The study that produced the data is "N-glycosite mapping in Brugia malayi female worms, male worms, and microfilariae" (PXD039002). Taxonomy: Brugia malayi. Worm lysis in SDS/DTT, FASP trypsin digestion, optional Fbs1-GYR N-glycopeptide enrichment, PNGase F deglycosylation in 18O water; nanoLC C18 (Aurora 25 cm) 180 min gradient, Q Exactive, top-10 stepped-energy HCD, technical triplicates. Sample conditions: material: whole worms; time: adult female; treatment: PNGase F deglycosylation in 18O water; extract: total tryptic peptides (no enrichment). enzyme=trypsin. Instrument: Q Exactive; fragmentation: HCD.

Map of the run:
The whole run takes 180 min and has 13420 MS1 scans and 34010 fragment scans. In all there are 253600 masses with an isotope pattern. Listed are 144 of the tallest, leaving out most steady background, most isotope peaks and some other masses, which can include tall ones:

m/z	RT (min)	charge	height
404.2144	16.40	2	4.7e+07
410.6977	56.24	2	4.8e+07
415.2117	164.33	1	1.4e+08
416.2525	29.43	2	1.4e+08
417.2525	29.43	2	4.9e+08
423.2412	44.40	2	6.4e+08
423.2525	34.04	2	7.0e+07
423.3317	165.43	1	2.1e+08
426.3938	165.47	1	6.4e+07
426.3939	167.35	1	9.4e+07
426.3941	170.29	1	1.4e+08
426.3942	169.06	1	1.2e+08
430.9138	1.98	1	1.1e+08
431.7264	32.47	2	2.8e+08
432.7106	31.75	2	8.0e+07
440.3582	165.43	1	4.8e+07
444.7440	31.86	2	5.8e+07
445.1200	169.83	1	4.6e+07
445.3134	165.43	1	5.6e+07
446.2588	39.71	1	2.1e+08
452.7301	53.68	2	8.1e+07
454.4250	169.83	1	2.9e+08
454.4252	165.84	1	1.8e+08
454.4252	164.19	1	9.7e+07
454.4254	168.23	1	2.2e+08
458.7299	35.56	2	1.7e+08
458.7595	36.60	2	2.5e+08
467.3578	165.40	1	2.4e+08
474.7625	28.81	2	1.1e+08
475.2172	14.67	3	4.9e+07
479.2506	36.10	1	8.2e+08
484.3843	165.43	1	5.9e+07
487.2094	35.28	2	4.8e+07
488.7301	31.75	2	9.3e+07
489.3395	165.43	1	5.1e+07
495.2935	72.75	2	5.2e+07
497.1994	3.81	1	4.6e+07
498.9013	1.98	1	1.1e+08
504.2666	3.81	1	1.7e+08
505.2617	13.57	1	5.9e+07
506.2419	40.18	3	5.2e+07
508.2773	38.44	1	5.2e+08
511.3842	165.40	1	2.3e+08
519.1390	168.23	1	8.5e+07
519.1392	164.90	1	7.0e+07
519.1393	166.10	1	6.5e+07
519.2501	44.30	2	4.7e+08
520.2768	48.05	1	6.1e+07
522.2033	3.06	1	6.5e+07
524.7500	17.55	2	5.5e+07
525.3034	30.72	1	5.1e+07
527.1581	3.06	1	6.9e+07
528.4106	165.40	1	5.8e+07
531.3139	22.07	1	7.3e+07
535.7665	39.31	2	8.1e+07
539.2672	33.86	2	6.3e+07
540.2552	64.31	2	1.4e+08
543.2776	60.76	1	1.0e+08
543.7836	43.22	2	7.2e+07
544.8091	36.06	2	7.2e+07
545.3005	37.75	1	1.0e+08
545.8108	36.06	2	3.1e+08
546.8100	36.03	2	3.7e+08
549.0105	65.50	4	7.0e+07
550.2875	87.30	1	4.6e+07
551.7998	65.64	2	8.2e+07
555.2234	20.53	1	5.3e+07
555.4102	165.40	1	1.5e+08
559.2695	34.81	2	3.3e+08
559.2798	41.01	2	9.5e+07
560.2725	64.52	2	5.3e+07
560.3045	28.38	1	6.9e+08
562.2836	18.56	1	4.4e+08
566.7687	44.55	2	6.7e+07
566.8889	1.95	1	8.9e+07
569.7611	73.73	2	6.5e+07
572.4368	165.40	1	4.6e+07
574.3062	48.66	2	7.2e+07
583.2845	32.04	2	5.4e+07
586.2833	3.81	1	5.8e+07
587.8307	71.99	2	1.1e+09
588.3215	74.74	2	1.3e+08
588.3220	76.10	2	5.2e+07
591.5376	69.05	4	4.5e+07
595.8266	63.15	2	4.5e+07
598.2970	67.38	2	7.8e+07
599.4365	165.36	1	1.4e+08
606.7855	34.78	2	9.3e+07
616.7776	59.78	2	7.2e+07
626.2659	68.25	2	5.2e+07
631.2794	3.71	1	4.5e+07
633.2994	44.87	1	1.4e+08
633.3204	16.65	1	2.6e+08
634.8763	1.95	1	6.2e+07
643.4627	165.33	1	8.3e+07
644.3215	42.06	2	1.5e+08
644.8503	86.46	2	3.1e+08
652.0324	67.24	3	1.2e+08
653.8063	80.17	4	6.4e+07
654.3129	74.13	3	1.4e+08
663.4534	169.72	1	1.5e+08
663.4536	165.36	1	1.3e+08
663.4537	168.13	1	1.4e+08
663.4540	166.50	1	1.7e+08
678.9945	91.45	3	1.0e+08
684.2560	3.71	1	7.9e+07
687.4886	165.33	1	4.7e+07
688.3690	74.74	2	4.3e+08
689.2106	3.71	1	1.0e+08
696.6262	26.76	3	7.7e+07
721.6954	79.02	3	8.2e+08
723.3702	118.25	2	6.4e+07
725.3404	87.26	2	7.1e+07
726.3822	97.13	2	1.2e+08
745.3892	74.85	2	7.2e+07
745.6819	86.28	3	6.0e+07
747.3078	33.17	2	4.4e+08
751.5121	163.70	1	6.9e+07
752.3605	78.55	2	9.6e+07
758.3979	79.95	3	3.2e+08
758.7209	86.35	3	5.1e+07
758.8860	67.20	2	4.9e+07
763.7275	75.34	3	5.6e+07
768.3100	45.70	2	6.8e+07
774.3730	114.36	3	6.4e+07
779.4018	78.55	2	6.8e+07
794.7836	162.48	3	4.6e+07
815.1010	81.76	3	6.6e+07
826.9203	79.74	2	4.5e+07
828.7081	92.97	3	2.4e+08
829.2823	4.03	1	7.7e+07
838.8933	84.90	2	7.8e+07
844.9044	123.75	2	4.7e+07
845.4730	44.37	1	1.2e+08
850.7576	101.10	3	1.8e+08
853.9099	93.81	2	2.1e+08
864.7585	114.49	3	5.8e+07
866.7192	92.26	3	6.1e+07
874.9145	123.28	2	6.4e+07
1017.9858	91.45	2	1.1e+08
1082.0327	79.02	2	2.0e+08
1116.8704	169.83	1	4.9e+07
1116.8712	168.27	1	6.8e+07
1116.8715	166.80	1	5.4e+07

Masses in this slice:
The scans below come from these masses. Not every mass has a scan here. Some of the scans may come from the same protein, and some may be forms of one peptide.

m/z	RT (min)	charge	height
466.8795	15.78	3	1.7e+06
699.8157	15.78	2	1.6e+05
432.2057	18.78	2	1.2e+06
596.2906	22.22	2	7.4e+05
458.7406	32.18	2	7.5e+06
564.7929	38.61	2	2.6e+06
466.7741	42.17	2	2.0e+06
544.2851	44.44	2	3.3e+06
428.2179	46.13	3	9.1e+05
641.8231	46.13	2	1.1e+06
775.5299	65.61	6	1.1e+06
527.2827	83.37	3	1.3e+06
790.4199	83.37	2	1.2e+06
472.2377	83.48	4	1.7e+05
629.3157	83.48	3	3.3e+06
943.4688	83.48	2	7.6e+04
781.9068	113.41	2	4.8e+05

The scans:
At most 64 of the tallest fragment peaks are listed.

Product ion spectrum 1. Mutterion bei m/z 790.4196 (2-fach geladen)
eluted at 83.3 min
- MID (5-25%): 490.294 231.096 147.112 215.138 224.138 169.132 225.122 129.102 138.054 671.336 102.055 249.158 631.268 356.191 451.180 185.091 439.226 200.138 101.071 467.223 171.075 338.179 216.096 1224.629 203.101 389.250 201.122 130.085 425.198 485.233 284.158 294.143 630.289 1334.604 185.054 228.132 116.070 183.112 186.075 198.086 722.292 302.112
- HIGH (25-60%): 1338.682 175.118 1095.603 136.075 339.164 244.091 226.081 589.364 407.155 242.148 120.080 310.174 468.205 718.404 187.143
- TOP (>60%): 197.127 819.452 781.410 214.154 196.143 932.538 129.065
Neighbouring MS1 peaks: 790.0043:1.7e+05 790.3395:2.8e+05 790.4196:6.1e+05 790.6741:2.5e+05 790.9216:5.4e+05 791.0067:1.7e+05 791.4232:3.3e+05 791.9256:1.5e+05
Possible sequences:
* QINEYITEVTTIR | high
Annotation: 197.127 = int(IT-H2O), 819.452 = y7, 781.410 = precursor-H2O^2+, 214.154 = a2, 932.538 = y8, 1338.682 = y11, 175.118 = y1, 1095.603 = y9, 136.075 = imm(Y), 339.164 = b3-NH3, 244.091 = int(NE), 226.081 = int(NE-H2O), 589.364 = y5, 407.155 = int(NEY), 242.148 = b2, 468.205 = b4-NH3, 718.404 = y6, 187.143 = int(IT-CO), 490.294 = y4, 231.096 = int(TE), 215.138 = int(IT), 224.138 = b2-H2O, 225.122 = b2-NH3, 102.055 = imm(E), 631.268 = b5-NH3, 356.191 = b3, 185.091 = int(TT-H2O), 200.138 = int(IN-CO), 101.071 = a1, 467.223 = b4-H2O, 338.179 = b3-H2O, 216.096 = int(NE-CO), 1224.629 = y10, 203.101 = int(TT), 389.250 = y3, 201.122 = int(VT), 485.233 = b4, 630.289 = b5-H2O, 228.132 = int(IN), 183.112 = int(VT-H2O)

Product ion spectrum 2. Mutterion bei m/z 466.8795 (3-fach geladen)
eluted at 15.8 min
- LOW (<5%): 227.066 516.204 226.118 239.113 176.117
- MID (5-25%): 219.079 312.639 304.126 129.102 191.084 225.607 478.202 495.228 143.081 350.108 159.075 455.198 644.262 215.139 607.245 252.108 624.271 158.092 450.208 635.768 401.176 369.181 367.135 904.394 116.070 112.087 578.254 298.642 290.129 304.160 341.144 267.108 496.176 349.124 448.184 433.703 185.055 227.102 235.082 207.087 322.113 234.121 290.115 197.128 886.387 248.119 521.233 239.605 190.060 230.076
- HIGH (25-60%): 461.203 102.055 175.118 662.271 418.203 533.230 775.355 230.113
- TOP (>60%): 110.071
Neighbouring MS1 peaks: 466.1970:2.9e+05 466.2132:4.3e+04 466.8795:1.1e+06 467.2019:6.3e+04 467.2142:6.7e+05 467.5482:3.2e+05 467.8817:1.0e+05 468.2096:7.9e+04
Possible sequences:
* KDNHELEDNER | high
Annotation: 110.071 = imm(H), 461.203 = precursor-NH3^3+, 102.055 = imm(E), 175.118 = y1, 662.271 = y5, 418.203 = y3, 533.230 = y4, 775.355 = y6, 312.639 = b5^2+, 304.126 = b5-NH3^2+, 478.202 = b4-NH3, 495.228 = b4, 644.262 = y5-H2O, 607.245 = b5-NH3, 252.108 = int(NH), 624.271 = b5, 158.092 = y1-NH3, 635.768 = y10^2+, 401.176 = y3-NH3, 369.181 = b6^2+, 367.135 = int(DNH), 904.394 = y7, 112.087 = imm(R-NH3), 578.254 = y9^2+, 304.160 = y2, 341.144 = b3-NH3, 267.108 = int(HE), 496.176 = int(DNHE), 433.703 = b7^2+, 227.102 = b2-NH3, 886.387 = y7-H2O, 248.119 = b4^2+, 521.233 = y8^2+, 239.605 = b4-NH3^2+, 230.076 = int(DN), 516.204 = y4-NH3, 226.118 = b2-H2O, 239.113 = b4-H2O^2+

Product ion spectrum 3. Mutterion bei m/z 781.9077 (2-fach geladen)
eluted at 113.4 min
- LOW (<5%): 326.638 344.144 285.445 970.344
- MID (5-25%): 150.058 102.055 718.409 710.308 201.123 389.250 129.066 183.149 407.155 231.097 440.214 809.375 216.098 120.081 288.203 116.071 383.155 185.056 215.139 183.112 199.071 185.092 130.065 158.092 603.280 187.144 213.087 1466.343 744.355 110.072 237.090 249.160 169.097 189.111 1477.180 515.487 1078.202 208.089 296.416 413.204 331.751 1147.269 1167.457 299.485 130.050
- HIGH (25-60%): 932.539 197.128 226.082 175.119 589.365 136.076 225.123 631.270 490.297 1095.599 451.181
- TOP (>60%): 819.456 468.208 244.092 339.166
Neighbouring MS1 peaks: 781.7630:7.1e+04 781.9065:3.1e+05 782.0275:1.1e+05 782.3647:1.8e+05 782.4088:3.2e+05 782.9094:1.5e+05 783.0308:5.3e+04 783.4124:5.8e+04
Compared with scan 1, this peptide measures about 17.02 Da lighter. Recurring here: that scan's y1, y3, y4, y5, y6, y7, y8 and y9. Moved by the same mass: scan 1's b2 to 225.123, b3 to 339.166, b4 to 468.208.
Possible sequences:
* (-17.03)-QINEYITEVTTIR | high
Annotation: 819.456 = y7, 468.208 = b4, 244.092 = int(NE), 339.166 = b3, 932.539 = y8, 197.128 = a2, 226.082 = int(NE-H2O), 175.119 = y1, 589.365 = y5, 136.076 = imm(Y), 225.123 = b2, 631.270 = b5, 490.297 = y4, 1095.599 = y9, 451.181 = b4-NH3, 102.055 = imm(E), 718.409 = y6, 201.123 = int(VT), 389.250 = y3, 407.155 = int(NEY), 231.097 = int(TE), 440.214 = a4, 216.098 = int(NE-CO), 288.203 = y2, 215.139 = int(IT), 183.112 = int(VT-H2O), 158.092 = y1-NH3, 603.280 = a5, 187.144 = int(IT-CO), 213.087 = int(TE-H2O), 744.355 = b6

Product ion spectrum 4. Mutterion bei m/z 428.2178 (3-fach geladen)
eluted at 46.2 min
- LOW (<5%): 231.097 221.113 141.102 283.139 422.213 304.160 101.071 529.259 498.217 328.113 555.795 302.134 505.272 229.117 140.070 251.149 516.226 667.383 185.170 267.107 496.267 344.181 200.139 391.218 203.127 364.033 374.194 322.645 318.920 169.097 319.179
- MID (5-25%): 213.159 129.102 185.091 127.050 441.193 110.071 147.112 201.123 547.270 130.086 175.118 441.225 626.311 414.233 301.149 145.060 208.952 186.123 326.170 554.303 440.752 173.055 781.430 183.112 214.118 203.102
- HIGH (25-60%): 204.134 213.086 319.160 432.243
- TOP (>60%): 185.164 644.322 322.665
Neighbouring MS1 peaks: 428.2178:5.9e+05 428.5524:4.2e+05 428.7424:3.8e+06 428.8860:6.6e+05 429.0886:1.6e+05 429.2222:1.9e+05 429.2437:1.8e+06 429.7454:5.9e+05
Possible sequences:
* GDTEVNLLHER | high
Annotation: 432.243 = y7-NH3^2+, 110.071 = imm(H), 175.118 = y1, 145.060 = a2, 554.303 = y4, 440.752 = y7^2+, 173.055 = b2, 781.430 = y6, 221.113 = y3^2+, 422.213 = precursor-H2O^3+, 304.160 = y2, 555.795 = y9^2+, 505.272 = y8^2+, 667.383 = y5, 496.267 = y8-H2O^2+, 391.218 = y6^2+

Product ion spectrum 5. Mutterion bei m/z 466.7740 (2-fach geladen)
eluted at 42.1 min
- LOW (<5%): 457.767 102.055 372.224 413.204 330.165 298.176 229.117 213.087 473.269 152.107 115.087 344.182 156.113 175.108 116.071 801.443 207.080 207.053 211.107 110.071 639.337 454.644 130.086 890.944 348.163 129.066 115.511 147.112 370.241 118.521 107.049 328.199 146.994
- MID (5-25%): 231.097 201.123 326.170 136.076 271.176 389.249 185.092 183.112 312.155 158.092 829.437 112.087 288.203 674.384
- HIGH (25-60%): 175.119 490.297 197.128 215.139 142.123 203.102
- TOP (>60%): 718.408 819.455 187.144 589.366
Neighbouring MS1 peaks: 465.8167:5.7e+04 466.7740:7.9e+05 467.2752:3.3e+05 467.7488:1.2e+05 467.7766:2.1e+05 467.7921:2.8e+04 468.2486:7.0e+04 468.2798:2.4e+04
Relative to scan 1, this peptide measures about 647.29 Da lighter. The peaks in common include scan 1's y1, y3, y4, y5, y6 and y7.
Possible sequences:
* ITEVTTIR | high
Annotation: 718.408 = y6, 819.455 = y7, 187.144 = a2, 589.366 = y5, 175.119 = y1, 490.297 = y4, 197.128 = b2-H2O, 215.139 = b2, 203.102 = int(TT), 231.097 = int(TE), 201.123 = int(VT), 326.170 = b3-H2O, 271.176 = y2-NH3, 389.249 = y3, 185.092 = int(TT-H2O), 183.112 = int(VT-H2O), 312.155 = int(TEV-H2O), 158.092 = y1-NH3, 112.087 = imm(R-NH3), 288.203 = y2, 457.767 = precursor-H2O^2+, 102.055 = imm(E), 372.224 = y3-NH3, 330.165 = int(TEV), 229.117 = int(EV), 213.087 = int(TE-H2O), 473.269 = y4-NH3, 344.182 = b3, 175.108 = int(TT-CO), 801.443 = y7-H2O, 211.107 = int(EV-H2O)

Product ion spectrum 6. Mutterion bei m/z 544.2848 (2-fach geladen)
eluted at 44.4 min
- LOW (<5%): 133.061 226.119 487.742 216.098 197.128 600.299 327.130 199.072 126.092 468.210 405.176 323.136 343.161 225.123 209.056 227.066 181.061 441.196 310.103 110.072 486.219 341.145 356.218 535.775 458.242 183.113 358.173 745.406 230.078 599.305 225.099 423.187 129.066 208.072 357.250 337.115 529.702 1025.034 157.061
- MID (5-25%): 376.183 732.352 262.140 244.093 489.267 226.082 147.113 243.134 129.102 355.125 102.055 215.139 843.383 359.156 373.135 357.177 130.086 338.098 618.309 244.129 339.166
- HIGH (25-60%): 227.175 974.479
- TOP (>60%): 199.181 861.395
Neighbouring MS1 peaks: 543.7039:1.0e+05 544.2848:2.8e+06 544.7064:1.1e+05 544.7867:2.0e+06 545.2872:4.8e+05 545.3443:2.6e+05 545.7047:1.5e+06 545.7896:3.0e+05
Possible sequences:
* ILENELNDK | high
Annotation: 199.181 = a2, 861.395 = y7, 227.175 = b2, 974.479 = y8, 376.183 = y3, 732.352 = y6, 262.140 = y2, 244.093 = int(EN), 489.267 = y4, 226.082 = int(EN-H2O), 147.113 = y1, 243.134 = int(LE), 129.102 = y1-H2O, 355.125 = int(ENE-H2O), 102.055 = imm(E), 215.139 = int(LE-CO), 843.383 = y7-H2O, 359.156 = y3-NH3, 373.135 = int(ENE), 357.177 = int(LEN), 130.086 = y1-NH3, 618.309 = y5, 244.129 = y2-H2O, 339.166 = int(LEN-H2O), 487.742 = y8^2+, 216.098 = int(EN-CO), 600.299 = y5-H2O, 343.161 = int(LND), 225.123 = int(LE-H2O), 486.219 = int(LENE), 356.218 = b3, 535.775 = precursor-NH3^2+, 358.173 = y3-H2O, 230.078 = int(ND), 599.305 = b5

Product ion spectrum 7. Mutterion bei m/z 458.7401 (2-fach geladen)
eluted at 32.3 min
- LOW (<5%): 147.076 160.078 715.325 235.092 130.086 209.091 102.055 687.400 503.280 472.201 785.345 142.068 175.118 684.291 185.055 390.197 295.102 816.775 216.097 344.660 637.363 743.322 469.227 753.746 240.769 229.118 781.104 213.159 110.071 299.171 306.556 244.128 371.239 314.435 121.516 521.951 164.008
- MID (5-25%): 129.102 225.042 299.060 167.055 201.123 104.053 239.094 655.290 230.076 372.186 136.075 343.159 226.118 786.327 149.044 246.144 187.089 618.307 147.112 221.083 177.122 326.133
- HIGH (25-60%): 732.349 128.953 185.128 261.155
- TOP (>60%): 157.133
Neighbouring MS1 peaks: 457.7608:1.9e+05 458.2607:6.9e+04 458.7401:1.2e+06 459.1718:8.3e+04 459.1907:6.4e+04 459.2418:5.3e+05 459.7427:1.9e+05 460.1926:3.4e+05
Possible sequences:
* ALNDLENK | high
Annotation: 157.133 = a2, 732.349 = y6, 185.128 = b2, 261.155 = y2, 129.102 = y1-H2O, 201.123 = int(DL-CO), 230.076 = int(ND), 372.186 = y3-H2O, 343.159 = int(LND), 618.307 = y5, 147.112 = y1, 715.325 = y6-NH3, 130.086 = y1-NH3, 102.055 = imm(E), 503.280 = y4, 472.201 = int(NDLE), 390.197 = y3, 229.118 = int(DL), 299.171 = b3, 244.128 = y2-NH3

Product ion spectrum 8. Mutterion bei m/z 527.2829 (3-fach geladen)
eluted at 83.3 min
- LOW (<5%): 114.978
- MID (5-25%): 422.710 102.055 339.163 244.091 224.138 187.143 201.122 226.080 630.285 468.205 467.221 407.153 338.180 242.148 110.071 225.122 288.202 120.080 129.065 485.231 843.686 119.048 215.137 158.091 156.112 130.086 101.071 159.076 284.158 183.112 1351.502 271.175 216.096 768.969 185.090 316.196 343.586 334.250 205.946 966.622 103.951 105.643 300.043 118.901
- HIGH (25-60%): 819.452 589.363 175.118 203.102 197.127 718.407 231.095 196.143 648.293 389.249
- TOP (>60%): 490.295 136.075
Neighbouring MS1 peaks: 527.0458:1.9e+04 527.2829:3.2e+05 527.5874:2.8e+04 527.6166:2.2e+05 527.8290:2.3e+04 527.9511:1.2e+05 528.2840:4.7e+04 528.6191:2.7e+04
Same neutral mass as scan 1, at another charge and at about the same time. Shared peaks include that scan's b2, b4, y1, y3, y4, y5, y6 and y7.
Possible sequences:
* QINEYITEVTTIR | high
Annotation: 490.295 = y4, 136.075 = imm(Y), 819.452 = y7, 589.363 = y5, 175.118 = y1, 203.102 = int(TT), 197.127 = int(IT-H2O), 718.407 = y6, 231.095 = int(TE), 648.293 = b5, 389.249 = y3, 102.055 = imm(E), 339.163 = b3-NH3, 244.091 = int(NE), 224.138 = b2-H2O, 187.143 = int(IT-CO), 201.122 = int(VT), 226.080 = int(NE-H2O), 630.285 = b5-H2O, 468.205 = b4-NH3, 467.221 = b4-H2O, 407.153 = int(NEY), 338.180 = b3-H2O, 242.148 = b2, 225.122 = b2-NH3, 288.202 = y2, 485.231 = b4, 215.137 = int(IT), 158.091 = y1-NH3, 101.071 = a1, 183.112 = int(VT-H2O), 271.175 = y2-NH3, 216.096 = int(NE-CO), 185.090 = int(TT-H2O)

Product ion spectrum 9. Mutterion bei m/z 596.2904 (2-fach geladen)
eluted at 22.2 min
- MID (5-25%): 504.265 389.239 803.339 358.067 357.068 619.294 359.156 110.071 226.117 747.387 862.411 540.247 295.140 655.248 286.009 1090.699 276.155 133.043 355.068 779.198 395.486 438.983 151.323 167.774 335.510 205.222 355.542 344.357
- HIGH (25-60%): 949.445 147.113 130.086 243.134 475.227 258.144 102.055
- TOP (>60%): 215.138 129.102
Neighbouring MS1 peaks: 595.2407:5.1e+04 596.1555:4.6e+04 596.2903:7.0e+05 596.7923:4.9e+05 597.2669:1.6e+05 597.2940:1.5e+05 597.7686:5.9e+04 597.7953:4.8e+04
Possible sequences:
* LESDKDDLEK | high
Annotation: 215.138 = a2, 129.102 = y1-H2O, 949.445 = y8, 147.113 = y1, 130.086 = y1-NH3, 243.134 = b2, 475.227 = y8^2+, 258.144 = y2-H2O, 102.055 = imm(E), 504.265 = y4, 389.239 = y3, 803.339 = b7, 619.294 = y5, 359.156 = int(DKD), 747.387 = y6, 862.411 = y7, 276.155 = y2

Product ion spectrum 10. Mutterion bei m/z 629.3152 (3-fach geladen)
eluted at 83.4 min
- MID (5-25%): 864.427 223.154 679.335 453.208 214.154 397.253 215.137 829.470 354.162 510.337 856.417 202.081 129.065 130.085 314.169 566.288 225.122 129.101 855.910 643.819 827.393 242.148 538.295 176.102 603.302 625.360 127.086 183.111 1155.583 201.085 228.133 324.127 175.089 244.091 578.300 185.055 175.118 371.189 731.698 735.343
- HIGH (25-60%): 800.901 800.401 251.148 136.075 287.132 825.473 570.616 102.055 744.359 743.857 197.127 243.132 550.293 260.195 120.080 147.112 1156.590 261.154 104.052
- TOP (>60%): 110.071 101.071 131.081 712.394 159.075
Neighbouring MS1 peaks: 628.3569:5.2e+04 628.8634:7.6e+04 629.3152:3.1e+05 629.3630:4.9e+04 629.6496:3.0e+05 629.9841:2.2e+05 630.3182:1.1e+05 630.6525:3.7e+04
Possible sequences:
* SAQLEAMSNELSDLHIK | high
Annotation: 110.071 = imm(H), 101.071 = imm(Q), 131.081 = a2, 712.394 = y6, 159.075 = b2, 800.901 = y14^2+ M+1, 800.401 = y14^2+, 251.148 = int(LH), 287.132 = b3, 825.473 = y7, 102.055 = imm(E), 744.359 = y13^2+ M+1, 743.857 = y13^2+, 243.132 = int(LE), 260.195 = y2, 147.112 = y1, 104.052 = imm(M), 864.427 = y15^2+, 223.154 = int(LH-CO), 679.335 = y12^2+, 453.208 = int(SDLH), 214.154 = int(QL-CO), 397.253 = y3, 215.137 = int(LE-CO), 510.337 = y4, 856.417 = y15-NH3^2+ M+1, 202.081 = int(SN), 130.085 = y1-NH3, 314.169 = int(LEA), 225.122 = int(LE-H2O), 129.101 = y1-H2O, 855.910 = y15-NH3^2+, 643.819 = y11^2+, 242.148 = int(QL), 625.360 = y5, 1155.583 = y10, 201.085 = int(EA), 244.091 = int(NE), 578.300 = y10^2+, 371.189 = int(QLE), 735.343 = y13-NH3^2+

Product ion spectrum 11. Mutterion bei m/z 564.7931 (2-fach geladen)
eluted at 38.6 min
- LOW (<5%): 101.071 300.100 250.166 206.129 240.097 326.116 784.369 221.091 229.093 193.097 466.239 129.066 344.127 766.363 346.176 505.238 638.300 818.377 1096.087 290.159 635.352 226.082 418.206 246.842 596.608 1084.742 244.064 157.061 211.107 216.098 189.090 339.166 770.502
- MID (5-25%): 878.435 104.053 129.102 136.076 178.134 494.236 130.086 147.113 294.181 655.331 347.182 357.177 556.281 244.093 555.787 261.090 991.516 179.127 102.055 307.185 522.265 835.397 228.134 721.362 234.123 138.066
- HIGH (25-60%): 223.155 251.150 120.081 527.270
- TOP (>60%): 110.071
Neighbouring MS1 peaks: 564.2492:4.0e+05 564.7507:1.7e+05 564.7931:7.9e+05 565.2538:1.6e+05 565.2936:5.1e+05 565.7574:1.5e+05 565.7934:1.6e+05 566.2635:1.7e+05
Possible sequences:
* HLNEINNFK | high
Annotation: 110.071 = imm(H), 223.155 = a2, 251.150 = b2, 120.081 = imm(F), 878.435 = y7, 129.102 = y1-H2O, 494.236 = b4, 130.086 = y1-NH3, 147.113 = y1, 294.181 = y2, 347.182 = b3-H2O, 357.177 = int(LNE), 556.281 = precursor-NH3^2+, 244.093 = int(NE), 555.787 = precursor-H2O^2+, 991.516 = y8, 102.055 = imm(E), 522.265 = y4, 835.397 = b7, 228.134 = int(LN), 721.362 = b6, 229.093 = int(NN), 466.239 = a4, 505.238 = y4-NH3, 818.377 = b7-NH3, 635.352 = y5, 226.082 = int(NE-H2O), 418.206 = b7^2+, 216.098 = int(NE-CO), 339.166 = int(LNE-H2O)

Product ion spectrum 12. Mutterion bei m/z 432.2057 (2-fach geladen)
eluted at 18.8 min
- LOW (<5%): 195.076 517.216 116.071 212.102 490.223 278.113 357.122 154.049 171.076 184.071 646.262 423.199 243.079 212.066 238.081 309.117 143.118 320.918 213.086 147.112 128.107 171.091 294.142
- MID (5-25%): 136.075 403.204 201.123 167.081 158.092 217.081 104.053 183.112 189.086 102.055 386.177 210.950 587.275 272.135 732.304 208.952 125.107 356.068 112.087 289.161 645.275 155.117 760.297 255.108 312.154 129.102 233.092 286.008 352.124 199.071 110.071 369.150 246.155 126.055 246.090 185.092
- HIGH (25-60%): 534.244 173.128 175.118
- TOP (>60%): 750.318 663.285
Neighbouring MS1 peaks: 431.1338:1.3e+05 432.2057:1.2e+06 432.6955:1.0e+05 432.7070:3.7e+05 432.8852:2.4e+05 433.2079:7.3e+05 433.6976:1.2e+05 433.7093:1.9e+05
Possible sequences:
* LSEMNNR | high
Annotation: 750.318 = y6, 663.285 = y5, 534.244 = y4, 173.128 = a2, 175.118 = y1, 403.204 = y3, 201.123 = b2, 158.092 = y1-NH3, 217.081 = int(SE), 104.053 = imm(M), 183.112 = b2-H2O, 189.086 = int(SE-CO), 102.055 = imm(E), 386.177 = y3-NH3, 272.135 = y2-NH3, 732.304 = y6-H2O, 112.087 = imm(R-NH3), 289.161 = y2, 645.275 = y5-H2O, 312.154 = b3-H2O, 199.071 = int(SE-H2O), 246.090 = int(MN), 517.216 = y4-NH3, 646.262 = y5-NH3, 423.199 = precursor-H2O^2+

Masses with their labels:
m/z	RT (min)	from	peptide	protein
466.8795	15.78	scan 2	KDNHELEDNER	Bma-lfi-1.1
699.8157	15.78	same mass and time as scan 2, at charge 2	KDNHELEDNER	Bma-lfi-1.1
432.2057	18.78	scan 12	LSEMNNR	Bma-lfi-1.1
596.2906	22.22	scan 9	LESDKDDLEK	Bma-lfi-1.1
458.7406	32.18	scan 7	ALNDLENK	Bma-lfi-1.1
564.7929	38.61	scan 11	HLNEINNFK	Bma-lfi-1.1
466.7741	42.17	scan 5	ITEVTTIR	Bma-lfi-1.1
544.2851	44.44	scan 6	ILENELNDK	Bma-lfi-1.1
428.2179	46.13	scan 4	GDTEVNLLHER	Bma-lfi-1.1
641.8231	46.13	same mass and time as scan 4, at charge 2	GDTEVNLLHER	Bma-lfi-1.1
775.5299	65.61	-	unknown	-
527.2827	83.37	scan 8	QINEYITEVTTIR	Bma-lfi-1.1
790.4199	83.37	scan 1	QINEYITEVTTIR	Bma-lfi-1.1
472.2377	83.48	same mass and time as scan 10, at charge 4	SAQLEAMSNELSDLHIK	Bma-lfi-1.1
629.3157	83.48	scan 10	SAQLEAMSNELSDLHIK	Bma-lfi-1.1
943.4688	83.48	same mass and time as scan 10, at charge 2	SAQLEAMSNELSDLHIK	Bma-lfi-1.1
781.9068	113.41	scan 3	(-17.03)-QINEYITEVTTIR	Bma-lfi-1.1

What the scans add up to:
- Scans 1, 2, 3, 4, 5, 6, 7, 8, 9, 10, 11 and 12: 10 peptides of Major antigen, putative (Bma-lfi-1.1, A0A4E9FCT2). These scans cover residues 600-625, 660-667, 685-693, 695-707, 741-747, 762-772, 785-795 and 885-894 of its 2029 residues.